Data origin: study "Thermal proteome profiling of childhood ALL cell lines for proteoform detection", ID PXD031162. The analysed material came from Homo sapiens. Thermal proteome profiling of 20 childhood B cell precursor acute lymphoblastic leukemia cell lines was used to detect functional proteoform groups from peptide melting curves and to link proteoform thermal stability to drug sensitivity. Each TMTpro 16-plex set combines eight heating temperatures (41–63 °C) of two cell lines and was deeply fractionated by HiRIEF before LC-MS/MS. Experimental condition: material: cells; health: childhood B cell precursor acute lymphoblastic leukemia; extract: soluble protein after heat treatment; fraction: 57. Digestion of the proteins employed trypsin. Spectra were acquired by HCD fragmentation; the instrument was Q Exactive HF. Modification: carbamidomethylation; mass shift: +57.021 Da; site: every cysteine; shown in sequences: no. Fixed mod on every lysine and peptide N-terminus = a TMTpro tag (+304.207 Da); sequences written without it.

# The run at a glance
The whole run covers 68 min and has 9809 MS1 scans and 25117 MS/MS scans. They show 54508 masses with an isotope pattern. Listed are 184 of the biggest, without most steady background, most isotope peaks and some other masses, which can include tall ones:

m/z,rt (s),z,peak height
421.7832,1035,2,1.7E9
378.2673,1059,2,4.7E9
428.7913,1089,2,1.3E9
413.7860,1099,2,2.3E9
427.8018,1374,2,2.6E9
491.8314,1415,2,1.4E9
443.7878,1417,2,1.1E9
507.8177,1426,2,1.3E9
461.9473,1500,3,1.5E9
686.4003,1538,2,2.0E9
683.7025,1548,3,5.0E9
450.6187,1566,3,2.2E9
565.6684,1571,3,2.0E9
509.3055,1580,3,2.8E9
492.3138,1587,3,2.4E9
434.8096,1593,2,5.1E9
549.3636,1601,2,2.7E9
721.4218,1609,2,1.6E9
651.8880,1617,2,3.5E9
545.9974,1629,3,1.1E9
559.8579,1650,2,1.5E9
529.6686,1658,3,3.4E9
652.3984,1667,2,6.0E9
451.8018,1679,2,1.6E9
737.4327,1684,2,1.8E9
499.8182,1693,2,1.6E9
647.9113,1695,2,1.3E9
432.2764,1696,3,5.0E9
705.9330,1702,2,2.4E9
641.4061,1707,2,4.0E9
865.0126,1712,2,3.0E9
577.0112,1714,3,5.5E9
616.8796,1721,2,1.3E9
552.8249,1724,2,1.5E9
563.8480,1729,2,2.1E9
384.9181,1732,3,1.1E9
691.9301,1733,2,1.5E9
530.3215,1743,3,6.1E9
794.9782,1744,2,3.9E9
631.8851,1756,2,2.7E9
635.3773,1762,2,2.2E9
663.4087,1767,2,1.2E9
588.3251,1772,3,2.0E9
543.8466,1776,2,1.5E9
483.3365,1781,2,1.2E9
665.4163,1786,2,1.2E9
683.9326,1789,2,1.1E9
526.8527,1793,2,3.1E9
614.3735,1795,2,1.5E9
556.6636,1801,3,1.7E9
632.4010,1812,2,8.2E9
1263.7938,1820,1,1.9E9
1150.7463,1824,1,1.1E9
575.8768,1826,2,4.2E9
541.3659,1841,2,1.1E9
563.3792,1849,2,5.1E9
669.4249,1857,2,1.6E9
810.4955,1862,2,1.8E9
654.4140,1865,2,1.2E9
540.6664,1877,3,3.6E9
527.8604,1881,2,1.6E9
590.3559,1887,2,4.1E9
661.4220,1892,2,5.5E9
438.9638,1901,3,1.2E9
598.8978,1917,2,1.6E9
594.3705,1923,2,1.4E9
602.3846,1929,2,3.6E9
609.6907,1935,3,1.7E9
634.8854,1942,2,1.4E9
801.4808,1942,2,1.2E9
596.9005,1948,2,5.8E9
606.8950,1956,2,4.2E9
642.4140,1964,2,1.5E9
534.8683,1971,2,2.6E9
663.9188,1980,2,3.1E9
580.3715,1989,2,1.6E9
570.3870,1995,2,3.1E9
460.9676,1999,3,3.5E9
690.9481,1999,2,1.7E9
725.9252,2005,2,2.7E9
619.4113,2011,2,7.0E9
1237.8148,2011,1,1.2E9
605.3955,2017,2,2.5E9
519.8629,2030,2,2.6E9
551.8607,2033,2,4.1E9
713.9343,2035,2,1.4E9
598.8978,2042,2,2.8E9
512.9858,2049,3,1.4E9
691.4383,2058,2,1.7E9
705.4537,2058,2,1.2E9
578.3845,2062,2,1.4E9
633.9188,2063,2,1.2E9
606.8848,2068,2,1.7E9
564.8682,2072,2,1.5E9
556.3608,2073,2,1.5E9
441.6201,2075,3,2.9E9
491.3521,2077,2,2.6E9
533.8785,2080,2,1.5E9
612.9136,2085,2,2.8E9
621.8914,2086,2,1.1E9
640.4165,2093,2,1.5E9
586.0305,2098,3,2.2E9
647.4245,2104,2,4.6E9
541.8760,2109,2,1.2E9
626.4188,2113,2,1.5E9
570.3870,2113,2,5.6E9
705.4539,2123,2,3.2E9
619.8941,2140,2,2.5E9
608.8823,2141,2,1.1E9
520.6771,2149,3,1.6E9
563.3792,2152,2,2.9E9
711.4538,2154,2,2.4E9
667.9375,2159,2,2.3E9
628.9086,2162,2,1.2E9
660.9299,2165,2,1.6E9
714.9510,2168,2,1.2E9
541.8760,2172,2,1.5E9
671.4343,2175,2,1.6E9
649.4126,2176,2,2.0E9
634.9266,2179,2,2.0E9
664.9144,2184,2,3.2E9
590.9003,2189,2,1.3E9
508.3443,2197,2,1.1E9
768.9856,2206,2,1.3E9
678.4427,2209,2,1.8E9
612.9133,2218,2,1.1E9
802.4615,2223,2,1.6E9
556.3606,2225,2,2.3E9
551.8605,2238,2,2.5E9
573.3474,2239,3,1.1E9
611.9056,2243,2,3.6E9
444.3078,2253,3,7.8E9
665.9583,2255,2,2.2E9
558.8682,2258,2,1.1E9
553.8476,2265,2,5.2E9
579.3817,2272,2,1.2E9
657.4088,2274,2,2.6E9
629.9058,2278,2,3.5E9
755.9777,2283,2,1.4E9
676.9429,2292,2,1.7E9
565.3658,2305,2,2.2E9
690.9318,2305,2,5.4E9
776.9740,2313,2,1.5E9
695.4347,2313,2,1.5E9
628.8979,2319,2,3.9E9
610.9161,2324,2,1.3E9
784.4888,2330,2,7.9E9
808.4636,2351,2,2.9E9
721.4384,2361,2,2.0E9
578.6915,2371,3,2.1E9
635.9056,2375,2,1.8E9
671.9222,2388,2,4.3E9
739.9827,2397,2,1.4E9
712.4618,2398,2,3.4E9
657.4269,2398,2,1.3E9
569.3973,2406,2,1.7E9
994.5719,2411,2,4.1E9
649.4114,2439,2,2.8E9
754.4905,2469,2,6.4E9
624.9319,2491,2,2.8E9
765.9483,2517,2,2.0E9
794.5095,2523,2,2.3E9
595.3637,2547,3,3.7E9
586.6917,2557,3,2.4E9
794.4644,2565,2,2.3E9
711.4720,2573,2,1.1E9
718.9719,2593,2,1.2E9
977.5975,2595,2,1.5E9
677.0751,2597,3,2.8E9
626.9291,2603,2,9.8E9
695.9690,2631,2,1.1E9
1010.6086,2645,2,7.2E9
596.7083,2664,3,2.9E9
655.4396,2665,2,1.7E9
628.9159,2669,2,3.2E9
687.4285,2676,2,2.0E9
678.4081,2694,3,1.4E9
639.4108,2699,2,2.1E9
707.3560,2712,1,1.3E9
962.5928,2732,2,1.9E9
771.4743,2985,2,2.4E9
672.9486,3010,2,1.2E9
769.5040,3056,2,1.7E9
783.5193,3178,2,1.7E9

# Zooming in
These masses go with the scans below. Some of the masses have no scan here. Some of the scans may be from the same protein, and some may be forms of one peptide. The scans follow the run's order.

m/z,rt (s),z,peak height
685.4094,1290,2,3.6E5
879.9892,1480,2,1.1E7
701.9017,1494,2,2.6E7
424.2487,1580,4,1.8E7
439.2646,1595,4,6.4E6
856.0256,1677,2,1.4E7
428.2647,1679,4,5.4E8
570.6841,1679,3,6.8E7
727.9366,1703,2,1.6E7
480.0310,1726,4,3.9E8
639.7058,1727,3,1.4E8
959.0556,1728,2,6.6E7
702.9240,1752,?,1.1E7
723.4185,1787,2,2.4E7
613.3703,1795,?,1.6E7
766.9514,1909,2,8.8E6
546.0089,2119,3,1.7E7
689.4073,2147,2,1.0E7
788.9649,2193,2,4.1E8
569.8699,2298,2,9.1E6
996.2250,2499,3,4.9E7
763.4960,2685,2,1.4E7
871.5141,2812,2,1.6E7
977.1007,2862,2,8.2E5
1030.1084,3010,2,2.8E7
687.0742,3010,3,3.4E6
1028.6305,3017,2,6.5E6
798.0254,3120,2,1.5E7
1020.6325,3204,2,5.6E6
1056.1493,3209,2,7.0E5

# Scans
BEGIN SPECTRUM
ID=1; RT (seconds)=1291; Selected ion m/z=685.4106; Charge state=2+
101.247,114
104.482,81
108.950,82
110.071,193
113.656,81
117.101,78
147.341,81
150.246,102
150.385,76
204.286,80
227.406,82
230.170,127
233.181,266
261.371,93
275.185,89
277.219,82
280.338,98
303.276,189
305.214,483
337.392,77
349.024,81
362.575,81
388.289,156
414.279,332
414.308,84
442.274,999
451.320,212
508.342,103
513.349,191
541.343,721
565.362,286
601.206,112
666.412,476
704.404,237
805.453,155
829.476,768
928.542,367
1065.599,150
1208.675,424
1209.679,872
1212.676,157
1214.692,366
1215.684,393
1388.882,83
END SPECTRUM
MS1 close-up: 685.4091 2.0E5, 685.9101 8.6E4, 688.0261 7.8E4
Peptide candidates:
1) HVYTGGK (prob. 99%)
Protein: Transducin-like enhancer protein 1 (TLE1, Q04724) (or a close relative)
Interpreted peaks: imm H = 110.071 | tag ion = 305.214 | a1 = 414.279 | b1 = 442.274 | y1 = 451.320 | y2 = 508.342 | a2 = 513.349 | b2 = 541.343 | y3 = 565.362 | y4 = 666.412 | b3 = 704.404 | b4 = 805.453 | y5 = 829.476 | y6 = 928.542

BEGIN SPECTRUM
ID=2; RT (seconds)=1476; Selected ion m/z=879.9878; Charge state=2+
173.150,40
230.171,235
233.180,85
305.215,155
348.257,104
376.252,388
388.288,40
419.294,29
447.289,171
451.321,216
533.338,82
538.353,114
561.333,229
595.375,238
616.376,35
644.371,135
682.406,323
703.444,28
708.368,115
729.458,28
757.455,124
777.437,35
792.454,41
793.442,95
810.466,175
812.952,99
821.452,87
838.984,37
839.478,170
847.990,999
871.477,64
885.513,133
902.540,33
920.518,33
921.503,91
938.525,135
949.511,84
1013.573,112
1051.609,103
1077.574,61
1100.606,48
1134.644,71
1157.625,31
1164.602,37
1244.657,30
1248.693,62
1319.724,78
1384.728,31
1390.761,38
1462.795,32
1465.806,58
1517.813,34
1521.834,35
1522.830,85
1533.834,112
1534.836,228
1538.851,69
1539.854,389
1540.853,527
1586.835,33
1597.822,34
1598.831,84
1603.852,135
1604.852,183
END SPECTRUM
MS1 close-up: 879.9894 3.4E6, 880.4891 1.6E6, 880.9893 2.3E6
Peptide candidates:
1) AANM[Oxidation]LQQSGSK (prob. 99%)
Protein: ATP-dependent DNA helicase Q1 (RECQL, P46063)
Interpreted peaks: tag ion = 305.215 | a1 = 348.257 | b1 = 376.252 | a2 = 419.294 | b2 = 447.289 | y1 = 451.321 | a3 = 533.338 | y2 = 538.353 | b3 = 561.333 | y3 = 595.375 | b4-CH4SO = 644.371 | y4 = 682.406 | b4 = 708.368 | b5-CH4SO = 757.455 | y5-H2O = 792.454 | y5-NH3 = 793.442 | y5 = 810.466 | b5 = 821.452 | parent-CH4SO²⁺ = 847.990 | parent-NH3²⁺ = 871.477 | b6-CH4SO = 885.513 | y6-H2O = 920.518 | y6-NH3 = 921.503 | y6 = 938.525 | b6 = 949.511 | b7-CH4SO = 1013.573 | y7 = 1051.609 | b7 = 1077.574 | b8-CH4SO = 1100.606 | y8-CH4SO = 1134.644 | b9-CH4SO = 1157.625 | b8 = 1164.602 | b10-CH4SO = 1244.657 | y9-CH4SO = 1248.693 | y10-CH4SO = 1319.724

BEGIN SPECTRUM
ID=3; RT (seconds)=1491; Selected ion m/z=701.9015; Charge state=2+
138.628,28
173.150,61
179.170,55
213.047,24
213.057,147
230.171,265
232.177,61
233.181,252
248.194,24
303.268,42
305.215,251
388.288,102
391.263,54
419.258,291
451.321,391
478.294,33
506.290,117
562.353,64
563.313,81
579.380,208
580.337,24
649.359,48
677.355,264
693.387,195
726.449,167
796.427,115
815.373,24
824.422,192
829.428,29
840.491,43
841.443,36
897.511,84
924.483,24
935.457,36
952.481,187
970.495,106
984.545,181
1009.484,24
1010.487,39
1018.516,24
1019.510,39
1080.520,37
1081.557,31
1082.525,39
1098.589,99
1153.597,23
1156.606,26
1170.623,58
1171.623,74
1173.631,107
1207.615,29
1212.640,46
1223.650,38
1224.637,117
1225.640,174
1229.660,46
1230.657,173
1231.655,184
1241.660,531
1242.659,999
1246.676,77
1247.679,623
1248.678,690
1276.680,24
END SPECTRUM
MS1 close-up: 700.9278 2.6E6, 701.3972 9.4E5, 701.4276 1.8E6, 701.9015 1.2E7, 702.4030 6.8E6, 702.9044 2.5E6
Peptide candidates:
1) NSGNFQK (prob. 99%)
Protein: ATP-dependent DNA helicase Q1 (RECQL, P46063)
Interpreted peaks: tag ion = 305.215 | a1 = 391.263 | b1 = 419.258 | y1 = 451.321 | a2 = 478.294 | b2 = 506.290 | y2-NH3 = 562.353 | b3 = 563.313 | y2 = 579.380 | a4 = 649.359 | b4 = 677.355 | parent-NH3²⁺ = 693.387 | y3 = 726.449 | a5 = 796.427 | b5 = 824.422 | y4 = 840.491 | y5 = 897.511 | a6 = 924.483 | b6-NH3 = 935.457 | b6 = 952.481 | y6 = 984.545

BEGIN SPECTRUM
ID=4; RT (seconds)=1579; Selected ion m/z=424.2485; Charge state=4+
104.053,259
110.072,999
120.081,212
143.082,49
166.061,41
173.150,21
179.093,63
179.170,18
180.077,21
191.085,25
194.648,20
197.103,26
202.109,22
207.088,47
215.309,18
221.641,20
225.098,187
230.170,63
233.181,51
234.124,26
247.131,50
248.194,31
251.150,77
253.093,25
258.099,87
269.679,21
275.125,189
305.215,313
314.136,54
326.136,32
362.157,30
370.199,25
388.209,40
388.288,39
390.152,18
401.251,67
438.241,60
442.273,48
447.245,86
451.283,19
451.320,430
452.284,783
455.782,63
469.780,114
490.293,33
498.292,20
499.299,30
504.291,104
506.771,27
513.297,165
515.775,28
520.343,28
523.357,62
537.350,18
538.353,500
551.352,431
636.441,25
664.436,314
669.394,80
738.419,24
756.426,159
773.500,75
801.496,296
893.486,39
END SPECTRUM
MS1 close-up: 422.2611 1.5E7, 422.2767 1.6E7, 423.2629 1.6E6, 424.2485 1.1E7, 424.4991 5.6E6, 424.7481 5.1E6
Peptide candidates:
1) FVIHHSMSK (prob. 99%)
Protein: ATP-dependent DNA helicase Q1 (RECQL, P46063)
Interpreted peaks: imm M = 104.053 | imm H = 110.072 | imm F = 120.081 | internal HS-CO = 197.103 | internal HS-H2O = 207.088 | internal HS = 225.098 | internal HH-CO = 247.131 | internal IH = 251.150 | y2²⁺ = 269.679 | internal HH = 275.125 | tag ion = 305.215 | internal HHS = 362.157 | y4-NH3²⁺ = 370.199 | internal IHH = 388.209 | b4²⁺ = 401.251 | y5-H2O²⁺ = 438.241 | y5²⁺ = 447.245 | y1 = 451.320 | b1 = 452.284 | b5²⁺ = 469.780 | b6-H2O²⁺ = 504.291 | y6-H2O²⁺ = 506.771 | b6²⁺ = 513.297 | y6²⁺ = 515.775 | y2-H2O = 520.343 | a2 = 523.357 | y2 = 538.353 | b2 = 551.352 | a3 = 636.441 | b3 = 664.436 | y3 = 669.394 | y4-H2O = 738.419 | y4 = 756.426 | a4 = 773.500 | b4 = 801.496 | y5 = 893.486

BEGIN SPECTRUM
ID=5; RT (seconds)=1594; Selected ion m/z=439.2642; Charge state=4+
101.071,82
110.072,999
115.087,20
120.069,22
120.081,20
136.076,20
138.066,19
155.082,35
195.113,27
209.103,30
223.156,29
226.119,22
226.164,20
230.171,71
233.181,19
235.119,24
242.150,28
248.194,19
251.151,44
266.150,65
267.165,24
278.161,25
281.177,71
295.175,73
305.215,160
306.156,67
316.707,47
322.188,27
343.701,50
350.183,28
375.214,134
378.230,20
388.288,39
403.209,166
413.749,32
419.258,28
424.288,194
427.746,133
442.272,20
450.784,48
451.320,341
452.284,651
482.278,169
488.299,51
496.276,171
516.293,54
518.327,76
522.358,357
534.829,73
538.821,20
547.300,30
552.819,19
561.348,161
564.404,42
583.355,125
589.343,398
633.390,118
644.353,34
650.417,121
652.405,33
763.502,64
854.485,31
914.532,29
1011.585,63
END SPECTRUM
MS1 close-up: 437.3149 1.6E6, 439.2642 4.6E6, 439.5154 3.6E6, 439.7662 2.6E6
Peptide candidates:
1) FHPPAHLQAK (prob. 99%)
Protein: Isoform 2 of Muscleblind-like protein 1 (MBNL1, Q9NR56-2) (or a close relative)
Interpreted peaks: imm Q = 101.071 | imm H = 110.072 | imm F = 120.081 | internal PP = 195.113 | internal AH = 209.103 | internal HL-CO = 223.156 | y1²⁺ = 226.164 | internal HP = 235.119 | internal LQ = 242.150 | internal HL = 251.151 | internal PPA = 266.150 | b2²⁺ = 295.175 | tag ion = 305.215 | internal PAH = 306.156 | internal AHL = 322.188 | b3²⁺ = 343.701 | internal HPPA = 403.209 | a1 = 424.288 | b5²⁺ = 427.746 | y5-NH3²⁺ = 442.272 | y5²⁺ = 450.784 | y1 = 451.320 | b1 = 452.284 | b6²⁺ = 496.276 | internal PPAHL = 516.293 | y2 = 522.358 | y7²⁺ = 534.829 | internal PAHLQ = 547.300 | b7²⁺ = 552.819 | a2 = 561.348 | y8²⁺ = 583.355 | b2 = 589.343 | y3-NH3 = 633.390 | internal PPAHLQ = 644.353 | y3 = 650.417 | y4 = 763.502 | b5 = 854.485

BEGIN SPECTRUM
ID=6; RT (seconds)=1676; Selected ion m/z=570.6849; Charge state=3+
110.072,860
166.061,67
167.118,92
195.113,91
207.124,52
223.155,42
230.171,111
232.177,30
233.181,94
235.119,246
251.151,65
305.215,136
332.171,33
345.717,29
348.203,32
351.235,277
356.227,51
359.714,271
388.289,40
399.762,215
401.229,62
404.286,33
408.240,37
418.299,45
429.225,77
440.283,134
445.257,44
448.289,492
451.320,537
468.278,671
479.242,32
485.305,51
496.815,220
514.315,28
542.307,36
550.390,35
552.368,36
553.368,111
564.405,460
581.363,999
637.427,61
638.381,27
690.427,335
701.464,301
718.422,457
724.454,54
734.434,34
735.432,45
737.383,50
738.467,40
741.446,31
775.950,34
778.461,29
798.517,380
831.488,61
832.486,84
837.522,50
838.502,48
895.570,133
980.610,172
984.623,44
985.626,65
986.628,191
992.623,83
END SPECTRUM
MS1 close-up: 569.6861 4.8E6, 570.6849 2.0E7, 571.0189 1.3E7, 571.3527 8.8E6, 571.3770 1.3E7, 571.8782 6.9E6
Peptide candidates:
1) YLHPPPHLK (prob. 99%)
Protein: Isoform 2 of Muscleblind-like protein 1 (MBNL1, Q9NR56-2) (or a close relative)
Interpreted peaks: imm H = 110.072 | internal PP-CO = 167.118 | internal PP = 195.113 | internal HP-CO = 207.124 | internal LH-CO = 223.155 | internal HP = 235.119 | internal LH = 251.151 | tag ion = 305.215 | internal HPP = 332.171 | internal LHP = 348.203 | y3²⁺ = 351.235 | b3²⁺ = 359.714 | y4²⁺ = 399.762 | b4²⁺ = 408.240 | internal HPPP = 429.225 | a1 = 440.283 | internal LHPP = 445.257 | y5²⁺ = 448.289 | y1 = 451.320 | b1 = 468.278 | y6²⁺ = 496.815 | internal PPPHL = 542.307 | a2 = 553.368 | y2 = 564.405 | b2 = 581.363 | a3 = 690.427 | y3 = 701.464 | b3 = 718.422 | y4 = 798.517 | y5 = 895.570 | y6 = 992.623

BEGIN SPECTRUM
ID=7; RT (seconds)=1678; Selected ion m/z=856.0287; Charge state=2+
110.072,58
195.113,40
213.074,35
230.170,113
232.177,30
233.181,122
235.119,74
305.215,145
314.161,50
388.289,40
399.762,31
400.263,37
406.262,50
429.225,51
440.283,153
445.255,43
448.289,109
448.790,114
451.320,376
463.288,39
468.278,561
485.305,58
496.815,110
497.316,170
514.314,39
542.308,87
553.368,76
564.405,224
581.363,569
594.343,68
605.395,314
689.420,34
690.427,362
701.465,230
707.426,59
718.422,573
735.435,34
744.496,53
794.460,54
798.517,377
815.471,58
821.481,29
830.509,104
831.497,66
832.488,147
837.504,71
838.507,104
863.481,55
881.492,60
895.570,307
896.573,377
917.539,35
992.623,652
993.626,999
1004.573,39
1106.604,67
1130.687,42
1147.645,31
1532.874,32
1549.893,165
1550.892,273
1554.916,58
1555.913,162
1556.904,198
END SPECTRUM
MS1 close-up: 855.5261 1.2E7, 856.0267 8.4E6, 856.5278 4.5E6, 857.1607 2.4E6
Peptide candidates:
1) YLHPPPHLK via the M+1 peak (prob. 99%)
Protein: Isoform 2 of Muscleblind-like protein 1 (MBNL1, Q9NR56-2) (or a close relative)
Interpreted peaks: imm H = 110.072 | internal PP = 195.113 | internal HP = 235.119 | tag ion = 305.215 | y4²⁺ = 399.762 | y4²⁺ 13C = 400.263 | internal HPPP = 429.225 | a1 = 440.283 | internal LHPP = 445.255 | y5²⁺ = 448.289 | y5²⁺ 13C = 448.790 | y1 = 451.320 | b1 = 468.278 | y6²⁺ = 496.815 | y6²⁺ 13C = 497.316 | internal PPPHL = 542.308 | a2 = 553.368 | y2 = 564.405 | b2 = 581.363 | a3 = 690.427 | y3 = 701.465 | b3 = 718.422 | y4 = 798.517 | b4 = 815.471 | y5 = 895.570 | y5 13C = 896.573 | y6 = 992.623 | y6 13C = 993.626

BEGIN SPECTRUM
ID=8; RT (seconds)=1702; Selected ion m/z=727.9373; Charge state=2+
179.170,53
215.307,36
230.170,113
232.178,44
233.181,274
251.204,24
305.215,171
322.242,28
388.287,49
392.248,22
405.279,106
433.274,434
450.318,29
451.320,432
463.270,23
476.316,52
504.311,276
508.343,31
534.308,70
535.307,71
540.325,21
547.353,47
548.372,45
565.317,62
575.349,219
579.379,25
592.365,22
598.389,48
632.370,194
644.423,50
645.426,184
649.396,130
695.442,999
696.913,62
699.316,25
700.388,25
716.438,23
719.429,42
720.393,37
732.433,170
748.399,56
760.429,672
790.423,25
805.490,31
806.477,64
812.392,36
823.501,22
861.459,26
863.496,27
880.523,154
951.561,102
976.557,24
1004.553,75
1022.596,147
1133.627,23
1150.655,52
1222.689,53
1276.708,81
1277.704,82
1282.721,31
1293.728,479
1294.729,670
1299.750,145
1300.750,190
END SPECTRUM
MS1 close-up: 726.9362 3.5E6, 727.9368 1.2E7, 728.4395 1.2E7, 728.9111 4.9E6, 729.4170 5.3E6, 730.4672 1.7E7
Peptide candidates:
1) QAAGQPFK (prob. 99%)
Protein: Transducin-like enhancer protein 1 (TLE1, Q04724)
Interpreted peaks: tag ion = 305.215 | a1 = 405.279 | b1 = 433.274 | y1 = 451.320 | a2 = 476.316 | b2 = 504.311 | a3 = 547.353 | b3 = 575.349 | y2 = 598.389 | b4 = 632.370 | y3 = 695.442 | parent-NH3²⁺ = 719.429 | a5 = 732.433 | b5 = 760.429 | y4-H2O = 805.490 | y4-NH3 = 806.477 | y4 = 823.501 | y5-NH3 = 863.496 | y5 = 880.523 | y6 = 951.561 | a7 = 976.557 | b7 = 1004.553 | y7 = 1022.596

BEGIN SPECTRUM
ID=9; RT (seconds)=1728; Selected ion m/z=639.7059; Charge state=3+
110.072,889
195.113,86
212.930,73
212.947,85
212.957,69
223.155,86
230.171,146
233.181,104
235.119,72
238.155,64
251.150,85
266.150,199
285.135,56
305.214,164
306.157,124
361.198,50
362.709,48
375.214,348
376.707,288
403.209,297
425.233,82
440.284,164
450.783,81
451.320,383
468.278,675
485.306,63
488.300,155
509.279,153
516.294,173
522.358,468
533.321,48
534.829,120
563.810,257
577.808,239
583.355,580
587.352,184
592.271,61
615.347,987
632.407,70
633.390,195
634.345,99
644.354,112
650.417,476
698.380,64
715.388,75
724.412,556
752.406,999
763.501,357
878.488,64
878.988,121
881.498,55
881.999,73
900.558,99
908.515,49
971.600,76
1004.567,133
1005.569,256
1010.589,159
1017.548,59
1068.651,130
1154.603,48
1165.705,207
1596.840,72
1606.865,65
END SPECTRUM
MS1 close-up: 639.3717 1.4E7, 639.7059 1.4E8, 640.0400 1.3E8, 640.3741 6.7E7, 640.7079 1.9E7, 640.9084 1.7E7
Compared with scan 5, the neutral mass is about 163.07 Da heavier. The peaks in common include that scan's y1, y2, y3, y4, y5²⁺, y7²⁺ and y8²⁺. Moved by the same mass, divided by the ion's charge: that scan's b1 to 615.347 (b2 here), b2 to 752.406 (b3 here), b2²⁺ to 376.707 (b3²⁺ here), b3²⁺ to 425.233 (b4²⁺ here), b5 to 1017.548 (b6 here).
Peptide candidates:
1) YFHPPAHLQAK (prob. 99%)
Protein: Isoform 2 of Muscleblind-like protein 1 (MBNL1, Q9NR56-2) (or a close relative)
Interpreted peaks: imm H = 110.072 | internal PP = 195.113 | internal HL-CO = 223.155 | internal HP = 235.119 | internal HL = 251.150 | internal PPA = 266.150 | internal FH = 285.135 | tag ion = 305.214 | internal PAH = 306.157 | b3²⁺ = 376.707 | internal HPPA = 403.209 | b4²⁺ = 425.233 | a1 = 440.284 | y5²⁺ = 450.783 | y1 = 451.320 | b1 = 468.278 | b6²⁺ = 509.279 | internal PPAHL = 516.294 | y2 = 522.358 | y7²⁺ = 534.829 | b7²⁺ = 577.808 | y8²⁺ = 583.355 | a2 = 587.352 | b2 = 615.347 | y3-H2O = 632.407 | y3-NH3 = 633.390 | b8²⁺ = 634.345 | internal PPAHLQ = 644.354 | y3 = 650.417 | b9²⁺ = 698.380 | a3 = 724.412 | b3 = 752.406 | y4 = 763.501 | y5 = 900.558 | y6 = 971.600 | b6 = 1017.548 | y7 = 1068.651 | b7 = 1154.603 | y8 = 1165.705

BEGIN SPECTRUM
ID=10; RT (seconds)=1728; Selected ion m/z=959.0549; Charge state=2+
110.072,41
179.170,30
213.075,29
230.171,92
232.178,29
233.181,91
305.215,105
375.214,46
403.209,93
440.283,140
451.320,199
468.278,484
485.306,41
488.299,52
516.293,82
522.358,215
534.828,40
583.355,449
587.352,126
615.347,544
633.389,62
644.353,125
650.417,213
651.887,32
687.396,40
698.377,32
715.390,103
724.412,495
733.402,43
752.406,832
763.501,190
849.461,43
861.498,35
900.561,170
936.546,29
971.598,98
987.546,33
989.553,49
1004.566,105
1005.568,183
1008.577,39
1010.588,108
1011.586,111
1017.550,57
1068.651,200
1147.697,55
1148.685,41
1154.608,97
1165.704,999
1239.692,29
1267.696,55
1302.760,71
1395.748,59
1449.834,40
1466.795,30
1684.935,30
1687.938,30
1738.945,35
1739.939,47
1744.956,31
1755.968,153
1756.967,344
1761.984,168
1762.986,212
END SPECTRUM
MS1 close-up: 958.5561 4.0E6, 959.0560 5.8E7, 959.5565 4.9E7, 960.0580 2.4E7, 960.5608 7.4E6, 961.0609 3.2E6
The same neutral mass as scan 9, at another charge and at about the same time. Shared peaks include scan 9's y3, y4, y5, y6, y7, y7²⁺, y8 and y8²⁺.
Peptide candidates:
1) YFHPPAHLQAK (prob. 99%)
Protein: Isoform 2 of Muscleblind-like protein 1 (MBNL1, Q9NR56-2) (or a close relative)
Interpreted peaks: imm H = 110.072 | tag ion = 305.215 | internal HPPA = 403.209 | a1 = 440.283 | y1 = 451.320 | b1 = 468.278 | internal PPAHL = 516.293 | y2 = 522.358 | y7²⁺ = 534.828 | y8²⁺ = 583.355 | a2 = 587.352 | b2 = 615.347 | y3-NH3 = 633.389 | internal PPAHLQ = 644.353 | y3 = 650.417 | y9²⁺ = 651.887 | b9²⁺ = 698.377 | a3 = 724.412 | b3 = 752.406 | y4 = 763.501 | b4 = 849.461 | y5 = 900.561 | y6 = 971.598 | a6 = 989.553 | b6 = 1017.550 | y7 = 1068.651 | y8-NH3 = 1148.685 | b7 = 1154.608 | y8 = 1165.704 | a8 = 1239.692 | b8 = 1267.696 | y9 = 1302.760 | b9 = 1395.748 | y10 = 1449.834 | b10 = 1466.795

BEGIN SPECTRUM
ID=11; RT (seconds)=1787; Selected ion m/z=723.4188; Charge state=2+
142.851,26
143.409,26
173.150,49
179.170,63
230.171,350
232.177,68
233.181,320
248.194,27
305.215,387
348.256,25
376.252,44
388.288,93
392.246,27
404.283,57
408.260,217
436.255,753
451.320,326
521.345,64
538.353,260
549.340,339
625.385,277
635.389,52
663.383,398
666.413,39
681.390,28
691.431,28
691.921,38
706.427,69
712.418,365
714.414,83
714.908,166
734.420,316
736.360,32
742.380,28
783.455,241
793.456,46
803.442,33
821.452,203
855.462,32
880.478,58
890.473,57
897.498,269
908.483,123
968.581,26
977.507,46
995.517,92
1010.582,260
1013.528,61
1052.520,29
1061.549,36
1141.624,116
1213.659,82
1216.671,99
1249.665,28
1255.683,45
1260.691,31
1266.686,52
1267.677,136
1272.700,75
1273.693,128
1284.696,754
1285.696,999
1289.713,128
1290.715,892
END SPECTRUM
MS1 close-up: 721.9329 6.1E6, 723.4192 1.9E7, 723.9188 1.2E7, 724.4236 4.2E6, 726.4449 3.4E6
Peptide candidates:
1) MLNASSSK (prob. 99%)
Protein: ATP-dependent DNA helicase Q1 (RECQL, P46063)
Interpreted peaks: tag ion = 305.215 | a1 = 408.260 | b1 = 436.255 | y1 = 451.320 | a2 = 521.345 | y2 = 538.353 | b2 = 549.340 | y3 = 625.385 | a3 = 635.389 | b3 = 663.383 | a4 = 706.427 | y4 = 712.418 | parent-H2O²⁺ = 714.414 | parent-NH3²⁺ = 714.908 | b4 = 734.420 | y5 = 783.455 | a5 = 793.456 | b5-H2O = 803.442 | b5 = 821.452 | y6-NH3 = 880.478 | b6-H2O = 890.473 | y6 = 897.498 | b6 = 908.483 | b7-H2O = 977.507 | b7 = 995.517 | y7 = 1010.582

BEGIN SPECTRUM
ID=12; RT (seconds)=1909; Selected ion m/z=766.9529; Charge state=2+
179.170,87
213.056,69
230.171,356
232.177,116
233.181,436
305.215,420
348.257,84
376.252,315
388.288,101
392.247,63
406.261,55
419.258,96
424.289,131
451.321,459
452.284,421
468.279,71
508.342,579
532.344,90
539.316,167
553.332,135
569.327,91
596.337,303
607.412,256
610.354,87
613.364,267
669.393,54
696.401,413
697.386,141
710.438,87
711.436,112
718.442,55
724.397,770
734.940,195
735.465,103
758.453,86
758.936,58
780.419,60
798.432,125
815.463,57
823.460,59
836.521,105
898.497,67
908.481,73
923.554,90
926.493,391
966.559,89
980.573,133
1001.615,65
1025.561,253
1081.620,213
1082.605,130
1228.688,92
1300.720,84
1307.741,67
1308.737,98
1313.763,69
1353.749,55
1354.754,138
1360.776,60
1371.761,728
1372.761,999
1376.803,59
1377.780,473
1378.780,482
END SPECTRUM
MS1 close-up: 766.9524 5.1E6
Peptide candidates:
1) FTGSTQVGK (prob. 99%)
Protein: Alpha-aminoadipic semialdehyde dehydrogenase (ALDH7A1, P49419)
Interpreted peaks: tag ion = 305.215 | a1 = 424.289 | y1 = 451.321 | b1 = 452.284 | y2 = 508.342 | b2 = 553.332 | y3 = 607.412 | b3 = 610.354 | a4 = 669.393 | b4 = 697.386 | y4-NH3 = 718.442 | y4 = 735.465 | b5-H2O = 780.419 | b5 = 798.432 | y5 = 836.521 | a6 = 898.497 | b6-H2O = 908.481 | y6 = 923.554 | b6 = 926.493 | y7 = 980.573 | b7 = 1025.561 | y8 = 1081.620

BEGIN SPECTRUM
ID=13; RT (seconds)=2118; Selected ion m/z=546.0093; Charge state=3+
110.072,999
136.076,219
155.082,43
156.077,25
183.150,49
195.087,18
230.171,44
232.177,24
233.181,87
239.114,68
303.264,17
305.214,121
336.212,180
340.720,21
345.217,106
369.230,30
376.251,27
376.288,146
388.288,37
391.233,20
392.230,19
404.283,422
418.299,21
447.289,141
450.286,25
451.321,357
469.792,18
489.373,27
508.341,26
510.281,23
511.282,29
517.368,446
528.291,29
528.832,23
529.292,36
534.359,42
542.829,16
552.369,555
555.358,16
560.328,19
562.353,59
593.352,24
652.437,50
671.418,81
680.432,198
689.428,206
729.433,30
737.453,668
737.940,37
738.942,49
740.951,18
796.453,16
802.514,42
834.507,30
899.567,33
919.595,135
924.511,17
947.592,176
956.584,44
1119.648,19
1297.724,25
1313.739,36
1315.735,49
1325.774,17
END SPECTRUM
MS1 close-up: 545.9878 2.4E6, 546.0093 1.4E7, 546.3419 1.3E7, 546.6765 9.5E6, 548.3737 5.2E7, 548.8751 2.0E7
Peptide candidates:
1) VLYGPLHTK (prob. 99%)
Protein: Alpha-aminoadipic semialdehyde dehydrogenase (ALDH7A1, P49419)
Interpreted peaks: imm H = 110.072 | imm Y = 136.076 | internal GP = 155.082 | internal HT = 239.114 | tag ion = 305.214 | y3-H2O²⁺ = 336.212 | y3²⁺ = 345.217 | a1 = 376.288 | b1 = 404.283 | y5²⁺ = 450.286 | y1 = 451.321 | y6-H2O²⁺ = 469.792 | a2 = 489.373 | b2 = 517.368 | y2-H2O = 534.359 | b7²⁺ = 542.829 | y2 = 552.369 | y7²⁺ = 560.328 | b8²⁺ = 593.352 | a3 = 652.437 | y3-H2O = 671.418 | b3 = 680.432 | y3 = 689.428 | b4 = 737.453 | y4 = 802.514 | b5 = 834.507 | y5 = 899.567 | a6 = 919.595 | b6 = 947.592 | y6 = 956.584 | y7 = 1119.648

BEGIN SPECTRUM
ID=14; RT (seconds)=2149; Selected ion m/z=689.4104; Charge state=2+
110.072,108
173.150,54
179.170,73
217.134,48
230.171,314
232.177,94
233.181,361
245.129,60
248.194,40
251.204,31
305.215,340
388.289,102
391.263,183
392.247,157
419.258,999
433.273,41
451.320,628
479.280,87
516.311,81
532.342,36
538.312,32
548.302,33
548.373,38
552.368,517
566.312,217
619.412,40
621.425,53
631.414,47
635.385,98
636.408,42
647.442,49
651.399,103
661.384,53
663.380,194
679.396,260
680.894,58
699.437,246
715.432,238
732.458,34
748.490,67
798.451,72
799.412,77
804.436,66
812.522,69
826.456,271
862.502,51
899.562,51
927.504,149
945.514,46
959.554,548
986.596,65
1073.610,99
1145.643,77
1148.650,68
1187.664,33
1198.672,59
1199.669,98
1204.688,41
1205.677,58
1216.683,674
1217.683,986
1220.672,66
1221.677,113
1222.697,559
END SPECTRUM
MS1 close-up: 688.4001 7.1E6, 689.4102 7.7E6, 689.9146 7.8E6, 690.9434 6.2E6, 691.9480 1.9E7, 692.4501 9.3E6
Peptide candidates:
1) SSSIFTK (prob. 90%)
Protein: Alpha-aminoadipic semialdehyde dehydrogenase (ALDH7A1, P49419)
Interpreted peaks: tag ion = 305.215 | b1 = 392.247 | y1 = 451.320 | b2 = 479.280 | a3 = 538.312 | b3-H2O = 548.302 | y2 = 552.368 | b3 = 566.312 | a4 = 651.399 | b4-H2O = 661.384 | b4 = 679.396 | y3 = 699.437 | y4 = 812.522 | y5 = 899.562 | b6 = 927.504

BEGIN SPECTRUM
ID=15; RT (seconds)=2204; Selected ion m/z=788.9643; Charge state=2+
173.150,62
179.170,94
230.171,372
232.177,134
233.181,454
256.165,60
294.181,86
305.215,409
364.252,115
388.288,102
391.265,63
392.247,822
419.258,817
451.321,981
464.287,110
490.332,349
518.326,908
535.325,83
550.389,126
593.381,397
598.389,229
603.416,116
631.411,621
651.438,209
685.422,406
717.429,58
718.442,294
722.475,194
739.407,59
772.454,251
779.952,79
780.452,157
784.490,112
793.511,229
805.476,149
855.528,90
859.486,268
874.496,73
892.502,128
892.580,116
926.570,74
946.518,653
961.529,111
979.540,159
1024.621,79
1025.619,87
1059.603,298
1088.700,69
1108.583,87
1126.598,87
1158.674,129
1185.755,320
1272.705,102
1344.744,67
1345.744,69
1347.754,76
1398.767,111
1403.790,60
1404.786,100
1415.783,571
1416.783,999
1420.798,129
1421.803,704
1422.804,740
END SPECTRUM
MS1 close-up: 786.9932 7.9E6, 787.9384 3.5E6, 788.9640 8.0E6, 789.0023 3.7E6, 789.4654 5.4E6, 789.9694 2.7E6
Peptide candidates:
1) NVISSSSFK (prob. 99%)
Protein: COP9 signalosome complex subunit 1 (GPS1, Q13098)
Interpreted peaks: tag ion = 305.215 | a1 = 391.265 | b1 = 419.258 | y1 = 451.321 | a2 = 490.332 | b2 = 518.326 | y2 = 598.389 | a3 = 603.416 | b3 = 631.411 | y3 = 685.422 | b4 = 718.442 | y4 = 772.454 | parent-H2O²⁺ = 779.952 | parent-NH3²⁺ = 780.452 | b5 = 805.476 | y5 = 859.486 | b6-H2O = 874.496 | b6 = 892.502 | y6 = 946.518 | b7-H2O = 961.529 | b7 = 979.540 | y7 = 1059.603 | b8 = 1126.598 | y8 = 1158.674

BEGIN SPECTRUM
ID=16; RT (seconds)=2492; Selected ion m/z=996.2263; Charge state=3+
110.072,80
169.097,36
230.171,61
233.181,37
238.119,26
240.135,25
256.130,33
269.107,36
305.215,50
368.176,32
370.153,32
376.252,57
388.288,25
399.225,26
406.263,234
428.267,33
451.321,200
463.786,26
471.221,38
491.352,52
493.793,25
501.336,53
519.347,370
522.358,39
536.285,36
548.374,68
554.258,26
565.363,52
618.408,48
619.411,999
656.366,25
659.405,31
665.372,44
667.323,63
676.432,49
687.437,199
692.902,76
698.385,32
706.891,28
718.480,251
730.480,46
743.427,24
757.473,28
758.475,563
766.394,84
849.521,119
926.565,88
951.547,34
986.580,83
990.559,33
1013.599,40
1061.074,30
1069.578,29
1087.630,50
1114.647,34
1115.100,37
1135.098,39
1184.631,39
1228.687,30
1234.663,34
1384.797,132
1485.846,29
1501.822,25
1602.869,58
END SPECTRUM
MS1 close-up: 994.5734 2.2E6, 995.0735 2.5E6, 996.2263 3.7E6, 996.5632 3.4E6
Peptide candidates:
1) TLPAAPASTNTTATPSLTHMVPAK (prob. 99%)
Protein: Phosphatase and actin regulator 4 (PHACTR4, Q8IZ21)
Interpreted peaks: imm H = 110.072 | internal PA = 169.097 | internal PAS-H2O = 238.119 | internal PAA = 240.135 | internal PAS = 256.130 | internal HM = 269.107 | tag ion = 305.215 | internal HMV = 368.176 | internal THM = 370.153 | internal TPSL = 399.225 | b1 = 406.263 | y1 = 451.321 | internal PASTN = 471.221 | a2 = 491.352 | y6²⁺ = 493.793 | b2-H2O = 501.336 | b2 = 519.347 | y2 = 522.358 | internal PSLTH = 536.285 | y3 = 619.411 | internal PSLTHM = 667.323 | b4 = 687.437 | y10²⁺ = 692.902 | y4 = 718.480 | a5 = 730.480 | y11²⁺ = 743.427 | b5 = 758.475 | y5 = 849.521 | b7 = 926.565 | y6 = 986.580 | b8 = 1013.599 | b19²⁺ = 1069.578 | y7 = 1087.630 | b9 = 1114.647 | y19²⁺ = 1115.100 | b20²⁺ = 1135.098 | b21²⁺ = 1184.631 | b10 = 1228.687 | y22²⁺ = 1234.663 | y10 = 1384.797 | y11 = 1485.846 | b13 = 1501.822 | b14 = 1602.869

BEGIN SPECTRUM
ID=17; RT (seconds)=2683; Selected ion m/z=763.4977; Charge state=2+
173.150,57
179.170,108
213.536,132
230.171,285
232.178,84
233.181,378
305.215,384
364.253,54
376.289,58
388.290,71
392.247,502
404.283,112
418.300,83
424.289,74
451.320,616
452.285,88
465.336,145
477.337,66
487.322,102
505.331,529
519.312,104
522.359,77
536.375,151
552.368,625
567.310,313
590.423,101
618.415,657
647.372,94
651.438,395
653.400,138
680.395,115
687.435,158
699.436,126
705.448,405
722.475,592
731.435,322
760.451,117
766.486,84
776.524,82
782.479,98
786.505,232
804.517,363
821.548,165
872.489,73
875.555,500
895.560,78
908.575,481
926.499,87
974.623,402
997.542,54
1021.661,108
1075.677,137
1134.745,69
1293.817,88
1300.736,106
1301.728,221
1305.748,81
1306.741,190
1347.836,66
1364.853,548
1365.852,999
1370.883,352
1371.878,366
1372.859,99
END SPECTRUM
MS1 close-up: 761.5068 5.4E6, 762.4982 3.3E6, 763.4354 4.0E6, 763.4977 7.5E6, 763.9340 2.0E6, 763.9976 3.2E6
Peptide candidates:
1) SLISVAVTK (prob. 99%)
Protein: Alpha-aminoadipic semialdehyde dehydrogenase (ALDH7A1, P49419)
Interpreted peaks: tag ion = 305.215 | a1 = 364.253 | b1 = 392.247 | y1 = 451.320 | a2 = 477.337 | b2-H2O = 487.322 | b2 = 505.331 | y2 = 552.368 | a3 = 590.423 | b3 = 618.415 | y3 = 651.438 | b4-H2O = 687.435 | b4 = 705.448 | y4 = 722.475 | a5 = 776.524 | b5-H2O = 786.505 | b5 = 804.517 | y5 = 821.548 | b6 = 875.555 | y6 = 908.575 | b7 = 974.623 | y7 = 1021.661 | b8 = 1075.677 | y8 = 1134.745

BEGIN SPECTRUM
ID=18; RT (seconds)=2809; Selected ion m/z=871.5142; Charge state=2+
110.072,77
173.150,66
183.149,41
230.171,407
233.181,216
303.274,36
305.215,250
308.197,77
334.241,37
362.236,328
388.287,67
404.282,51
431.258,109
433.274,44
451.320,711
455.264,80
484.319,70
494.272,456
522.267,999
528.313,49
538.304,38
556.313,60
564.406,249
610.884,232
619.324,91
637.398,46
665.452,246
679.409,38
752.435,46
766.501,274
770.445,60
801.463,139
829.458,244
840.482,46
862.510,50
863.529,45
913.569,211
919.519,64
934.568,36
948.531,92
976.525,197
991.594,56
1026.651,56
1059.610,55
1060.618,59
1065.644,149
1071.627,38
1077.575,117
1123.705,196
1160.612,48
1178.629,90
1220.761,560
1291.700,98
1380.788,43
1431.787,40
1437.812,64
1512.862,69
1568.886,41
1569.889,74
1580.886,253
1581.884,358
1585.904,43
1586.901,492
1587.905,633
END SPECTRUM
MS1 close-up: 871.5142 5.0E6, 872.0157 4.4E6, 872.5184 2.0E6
Peptide candidates:
1) GCPPLFTTLK (prob. 99%)
Protein: N-alpha-acetyltransferase 16, NatA auxiliary subunit (NAA16, Q6N069)
Interpreted peaks: tag ion = 305.215 | internal PPL = 308.197 | a1 = 334.241 | b1 = 362.236 | y1 = 451.320 | internal PPLF = 455.264 | a2 = 494.272 | b2 = 522.267 | internal PPLFT = 556.313 | y2 = 564.406 | y8²⁺ = 610.884 | b3 = 619.324 | y3 = 665.452 | y4 = 766.501 | a5 = 801.463 | b5 = 829.458 | parent-H2O²⁺ = 862.510 | y5 = 913.569 | a6 = 948.531 | b6 = 976.525 | y6 = 1026.651 | b7 = 1077.575 | y7 = 1123.705 | b8-H2O = 1160.612 | b8 = 1178.629 | y8 = 1220.761 | b9 = 1291.700 | y9 = 1380.788

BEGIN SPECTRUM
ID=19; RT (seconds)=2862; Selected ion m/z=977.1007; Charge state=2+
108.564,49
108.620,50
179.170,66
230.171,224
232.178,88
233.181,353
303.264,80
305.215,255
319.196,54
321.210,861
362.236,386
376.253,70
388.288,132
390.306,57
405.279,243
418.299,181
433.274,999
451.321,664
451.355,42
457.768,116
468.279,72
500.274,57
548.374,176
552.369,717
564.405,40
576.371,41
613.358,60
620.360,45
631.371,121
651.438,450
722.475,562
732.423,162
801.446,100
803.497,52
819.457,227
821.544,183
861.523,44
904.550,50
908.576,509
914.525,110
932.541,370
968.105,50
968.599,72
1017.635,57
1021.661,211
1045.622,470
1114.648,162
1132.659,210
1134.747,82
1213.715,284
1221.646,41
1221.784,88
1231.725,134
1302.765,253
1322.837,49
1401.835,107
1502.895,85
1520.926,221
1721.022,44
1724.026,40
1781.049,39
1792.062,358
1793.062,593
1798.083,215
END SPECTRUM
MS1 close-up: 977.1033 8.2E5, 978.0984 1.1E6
Relative to scan 17, this peptide measures about 427.21 Da heavier. The peaks in common include that scan's y1, y2, y3, y4, y5, y6, y7 and y8. Shifted by that mass: that scan's b1 to 819.457 (b6 here), b2 to 932.541 (b7 here), b3 to 1045.622 (b8 here), b4 to 1132.659 (b9 here), b5 to 1231.725 (b10 here).
Peptide candidates:
1) GAPTTSLISVAVTK (prob. 99%)
Protein: Alpha-aminoadipic semialdehyde dehydrogenase (ALDH7A1, P49419)
Interpreted peaks: tag ion = 305.215 | b1 = 362.236 | a2 = 405.279 | b2 = 433.274 | y1 = 451.321 | internal PTTSL = 500.274 | y2 = 552.369 | b4-H2O = 613.358 | b4 = 631.371 | y3 = 651.438 | y4 = 722.475 | b5 = 732.423 | b6-H2O = 801.446 | b6 = 819.457 | y5 = 821.544 | a7 = 904.550 | y6 = 908.576 | b7-H2O = 914.525 | b7 = 932.541 | a8 = 1017.635 | y7 = 1021.661 | b8 = 1045.622 | b9-H2O = 1114.648 | b9 = 1132.659 | y8 = 1134.747 | b10-H2O = 1213.715 | y9 = 1221.784 | b10 = 1231.725 | b11 = 1302.765 | y10 = 1322.837 | b12 = 1401.835 | y12 = 1520.926

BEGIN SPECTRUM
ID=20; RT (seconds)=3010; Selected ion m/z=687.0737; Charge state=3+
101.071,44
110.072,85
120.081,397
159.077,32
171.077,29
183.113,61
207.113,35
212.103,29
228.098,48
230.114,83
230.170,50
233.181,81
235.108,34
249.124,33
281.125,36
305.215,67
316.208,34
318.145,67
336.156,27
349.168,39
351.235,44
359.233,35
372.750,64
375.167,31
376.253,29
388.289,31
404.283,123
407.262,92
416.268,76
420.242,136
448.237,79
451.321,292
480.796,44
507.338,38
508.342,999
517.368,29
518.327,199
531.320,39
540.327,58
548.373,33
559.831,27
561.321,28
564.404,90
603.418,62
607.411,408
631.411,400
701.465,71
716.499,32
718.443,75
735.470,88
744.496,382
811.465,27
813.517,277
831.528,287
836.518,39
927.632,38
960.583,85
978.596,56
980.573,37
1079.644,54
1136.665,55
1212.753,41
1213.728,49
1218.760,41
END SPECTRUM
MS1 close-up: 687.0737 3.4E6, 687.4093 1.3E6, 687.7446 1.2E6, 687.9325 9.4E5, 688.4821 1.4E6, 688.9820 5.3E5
Relative to scan 12, this peptide measures about 526.31 Da heavier. Shared peaks include that scan's y1, y2, y3, y4, y5 and y7. Shifted by that mass: that scan's b1 to 978.596 (b6 here), b2 to 1079.644 (b7 here), b3 to 1136.665 (b8 here).
Peptide candidates:
1) VNLLSFTGSTQVGK (prob. 99%)
Protein: Alpha-aminoadipic semialdehyde dehydrogenase (ALDH7A1, P49419)
Interpreted peaks: imm Q = 101.071 | imm F = 120.081 | internal TG = 159.077 | internal SF-CO = 207.113 | internal TQ-H2O = 212.103 | internal TQ = 230.114 | internal SF = 235.108 | internal FT = 249.124 | tag ion = 305.215 | internal SFT-H2O = 318.145 | internal SFT = 336.156 | b1 = 404.283 | y1 = 451.321 | y2 = 508.342 | b2 = 518.327 | a3 = 603.418 | y3 = 607.411 | b3 = 631.411 | a4 = 716.499 | y4-NH3 = 718.443 | y4 = 735.470 | b4 = 744.496 | b5-H2O = 813.517 | b5 = 831.528 | y5 = 836.518 | b6-H2O = 960.583 | b6 = 978.596 | y7 = 980.573 | b7 = 1079.644 | b8 = 1136.665

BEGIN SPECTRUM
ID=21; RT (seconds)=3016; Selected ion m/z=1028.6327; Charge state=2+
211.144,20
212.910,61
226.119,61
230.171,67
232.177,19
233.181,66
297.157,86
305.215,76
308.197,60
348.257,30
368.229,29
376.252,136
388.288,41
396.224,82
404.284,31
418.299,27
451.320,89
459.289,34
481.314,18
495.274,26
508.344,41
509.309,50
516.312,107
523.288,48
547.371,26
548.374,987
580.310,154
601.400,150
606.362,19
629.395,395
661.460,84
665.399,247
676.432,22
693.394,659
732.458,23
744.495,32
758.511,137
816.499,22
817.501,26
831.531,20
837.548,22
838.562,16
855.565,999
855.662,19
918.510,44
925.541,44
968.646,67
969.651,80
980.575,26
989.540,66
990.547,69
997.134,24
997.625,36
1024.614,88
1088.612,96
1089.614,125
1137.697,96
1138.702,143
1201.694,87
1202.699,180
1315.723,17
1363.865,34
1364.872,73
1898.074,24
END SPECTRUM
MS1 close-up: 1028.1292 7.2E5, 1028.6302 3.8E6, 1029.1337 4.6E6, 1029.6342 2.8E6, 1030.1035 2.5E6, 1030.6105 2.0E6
Peptide candidates:
1) AM[Oxidation]GIPQAVLPPLPK (prob. 99%)
Protein: Isoform 2 of Muscleblind-like protein 1 (MBNL1, Q9NR56-2) (or a close relative)
Interpreted peaks: internal IP = 211.144 | internal PQ = 226.119 | internal PQA = 297.157 | tag ion = 305.215 | internal LPP = 308.197 | a1 = 348.257 | b1 = 376.252 | internal GIPQ = 396.224 | y1 = 451.320 | b2-CH4SO = 459.289 | internal PQAVL = 509.309 | b3-CH4SO = 516.312 | b2 = 523.288 | y2 = 548.374 | b3 = 580.310 | internal PQAVLP = 606.362 | b4-CH4SO = 629.395 | y3 = 661.460 | a4 = 665.399 | b4 = 693.394 | y4 = 758.511 | y5 = 855.565 | b6 = 918.510 | b7-CH4SO = 925.541 | y6 = 968.646 | y6 13C = 969.651 | b7 = 989.540 | b7 13C = 990.547 | b8-CH4SO = 1024.614 | b8 = 1088.612 | b8 13C = 1089.614 | b9-CH4SO = 1137.697 | b9 = 1201.694 | y10 = 1363.865

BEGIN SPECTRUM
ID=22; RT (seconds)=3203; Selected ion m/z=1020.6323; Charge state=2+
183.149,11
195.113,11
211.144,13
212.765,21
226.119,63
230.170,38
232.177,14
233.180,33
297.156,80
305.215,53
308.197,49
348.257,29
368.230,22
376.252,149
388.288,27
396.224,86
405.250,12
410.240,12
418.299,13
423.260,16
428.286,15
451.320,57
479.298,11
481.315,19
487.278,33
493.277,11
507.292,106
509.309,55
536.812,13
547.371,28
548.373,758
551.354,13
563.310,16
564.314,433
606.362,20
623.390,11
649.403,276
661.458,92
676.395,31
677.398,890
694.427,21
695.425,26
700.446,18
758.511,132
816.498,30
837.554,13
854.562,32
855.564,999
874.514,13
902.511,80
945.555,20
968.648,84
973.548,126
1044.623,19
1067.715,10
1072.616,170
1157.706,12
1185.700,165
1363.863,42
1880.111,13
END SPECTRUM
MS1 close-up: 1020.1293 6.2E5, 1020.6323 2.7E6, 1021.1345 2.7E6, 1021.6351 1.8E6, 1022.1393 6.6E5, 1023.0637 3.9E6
Against scan 21, the neutral mass is about 16.00 Da lighter. Shared peaks include that scan's b1, y1, y2, y3, y4, y5, y6 and y10. Shifted by that mass: that scan's b2 to 507.292, b3 to 564.314, b4 to 677.398, b6 to 902.511, b7 to 973.548.
Peptide candidates:
1) AMGIPQAVLPPLPK (prob. 99%)
Protein: Isoform 2 of Muscleblind-like protein 1 (MBNL1, Q9NR56-2) (or a close relative)
Interpreted peaks: internal IP-CO = 183.149 | internal PP = 195.113 | internal IP = 211.144 | internal PQ = 226.119 | internal PQA = 297.156 | tag ion = 305.215 | internal LPP = 308.197 | a1 = 348.257 | b1 = 376.252 | internal GIPQ = 396.224 | internal PPLP = 405.250 | internal IPQA = 410.240 | y1 = 451.320 | a2 = 479.298 | b2 = 507.292 | internal PQAVL = 509.309 | y2 = 548.373 | b3 = 564.314 | internal PQAVLP = 606.362 | a4 = 649.403 | y3 = 661.458 | b4 = 677.398 | y4 = 758.511 | y5 = 855.564 | a6 = 874.514 | b6 = 902.511 | a7 = 945.555 | y6 = 968.648 | b7 = 973.548 | a8 = 1044.623 | y7 = 1067.715 | b8 = 1072.616 | a9 = 1157.706 | b9 = 1185.700 | y10 = 1363.863

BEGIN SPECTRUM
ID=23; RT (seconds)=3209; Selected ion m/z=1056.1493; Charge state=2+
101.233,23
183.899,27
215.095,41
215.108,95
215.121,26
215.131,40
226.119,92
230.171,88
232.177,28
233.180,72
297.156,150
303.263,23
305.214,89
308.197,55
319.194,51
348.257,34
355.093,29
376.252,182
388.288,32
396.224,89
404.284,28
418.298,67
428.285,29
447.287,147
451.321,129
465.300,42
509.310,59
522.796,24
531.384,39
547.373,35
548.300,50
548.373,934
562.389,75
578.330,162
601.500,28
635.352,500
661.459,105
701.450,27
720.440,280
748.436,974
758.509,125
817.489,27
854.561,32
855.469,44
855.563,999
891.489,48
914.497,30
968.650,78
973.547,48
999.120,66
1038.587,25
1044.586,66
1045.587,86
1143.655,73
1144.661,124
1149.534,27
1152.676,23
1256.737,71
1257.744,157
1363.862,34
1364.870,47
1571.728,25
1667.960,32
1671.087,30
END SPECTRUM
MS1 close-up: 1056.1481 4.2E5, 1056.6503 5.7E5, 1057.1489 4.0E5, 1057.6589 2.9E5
Relative to scan 22, this peptide measures about 71.03 Da heavier. Recurring here: that scan's b1, y1, y2, y3, y4, y5, y6 and y10. Shifted by that mass: scan 22's b2 to 578.330 (b3 here), b3 to 635.352 (b4 here), b4 to 748.436 (b5 here), b6 to 973.547 (b7 here), b7 to 1044.586 (b8 here).
Peptide candidates:
1) AAMGIPQAVLPPLPK (prob. 99%)
Protein: Isoform 2 of Muscleblind-like protein 1 (MBNL1, Q9NR56-2) (or a close relative)
Interpreted peaks: internal PQ = 226.119 | internal PQA = 297.156 | tag ion = 305.214 | internal LPP = 308.197 | a1 = 348.257 | b1 = 376.252 | internal GIPQ = 396.224 | b2 = 447.287 | y1 = 451.321 | internal PQAVL = 509.310 | y2 = 548.373 | b3 = 578.330 | b4 = 635.352 | y3 = 661.459 | a5 = 720.440 | b5 = 748.436 | y4 = 758.509 | y5 = 855.563 | y6 = 968.650 | b7 = 973.547 | b8 = 1044.586 | b8 13C = 1045.587 | b9 = 1143.655 | b10 = 1256.737 | y10 = 1363.862 | y10 13C = 1364.870

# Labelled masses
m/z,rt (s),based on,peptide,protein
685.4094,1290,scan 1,HVYTGGK,TLE1 (or a close relative)
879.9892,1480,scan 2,AANM[Oxidation]LQQSGSK,RECQL
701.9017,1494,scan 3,NSGNFQK,RECQL
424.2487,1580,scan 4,FVIHHSMSK,RECQL
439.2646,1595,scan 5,FHPPAHLQAK,MBNL1 (or a close relative)
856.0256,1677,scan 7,YLHPPPHLK via the M+1 peak,MBNL1 (or a close relative)
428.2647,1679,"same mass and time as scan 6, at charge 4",YLHPPPHLK,MBNL1 (or a close relative)
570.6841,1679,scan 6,YLHPPPHLK,MBNL1 (or a close relative)
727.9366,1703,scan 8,QAAGQPFK,TLE1
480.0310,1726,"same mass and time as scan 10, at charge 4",YFHPPAHLQAK,MBNL1 (or a close relative)
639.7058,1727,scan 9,YFHPPAHLQAK,MBNL1 (or a close relative)
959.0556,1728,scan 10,YFHPPAHLQAK,MBNL1 (or a close relative)
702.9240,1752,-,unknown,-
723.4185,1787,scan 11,MLNASSSK,RECQL
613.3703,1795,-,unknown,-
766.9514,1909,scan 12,FTGSTQVGK,ALDH7A1
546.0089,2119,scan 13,VLYGPLHTK,ALDH7A1
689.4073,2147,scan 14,SSSIFTK,ALDH7A1
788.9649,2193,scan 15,NVISSSSFK,GPS1
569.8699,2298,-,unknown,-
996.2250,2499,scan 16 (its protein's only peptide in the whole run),TLPAAPASTNTTATPSLTHMVPAK,PHACTR4 (rests on one peptide)
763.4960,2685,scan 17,SLISVAVTK,ALDH7A1
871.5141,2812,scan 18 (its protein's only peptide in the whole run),GCPPLFTTLK,NAA16 (rests on one peptide)
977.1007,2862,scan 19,GAPTTSLISVAVTK,ALDH7A1
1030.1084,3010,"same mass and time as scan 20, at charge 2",VNLLSFTGSTQVGK,ALDH7A1
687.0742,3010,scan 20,VNLLSFTGSTQVGK,ALDH7A1
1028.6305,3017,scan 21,AM[Oxidation]GIPQAVLPPLPK,MBNL1 (or a close relative)
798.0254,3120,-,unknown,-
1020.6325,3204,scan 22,AMGIPQAVLPPLPK,MBNL1 (or a close relative)
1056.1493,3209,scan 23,AAMGIPQAVLPPLPK,MBNL1 (or a close relative)

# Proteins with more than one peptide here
- Scans 1 and 8: 2 peptides of Transducin-like enhancer protein 1 (TLE1, Q04724). These scans cover residues 12-19 and 498-504 of its 770 residues. 1 of the peptides could also come from a close relative.
- Scans 2, 3, 4 and 11: 4 peptides of ATP-dependent DNA helicase Q1 (RECQL, P46063). These scans cover residues 160-167, 385-393, 619-625 and 627-637 of its 649 residues.
- Scans 5, 6, 7, 9, 10, 21, 22 and 23: 5 peptides of Isoform 2 of Muscleblind-like protein 1 (MBNL1, Q9NR56-2). These scans cover residues 68-76, 236-246 and 267-281 of its 370 residues. Each could also come from a close relative.
- Scans 12, 13, 14, 17, 19 and 20: 6 peptides of Alpha-aminoadipic semialdehyde dehydrogenase (ALDH7A1, P49419). These scans cover residues 219-232, 267-280, 367-375 and 456-462 of its 539 residues.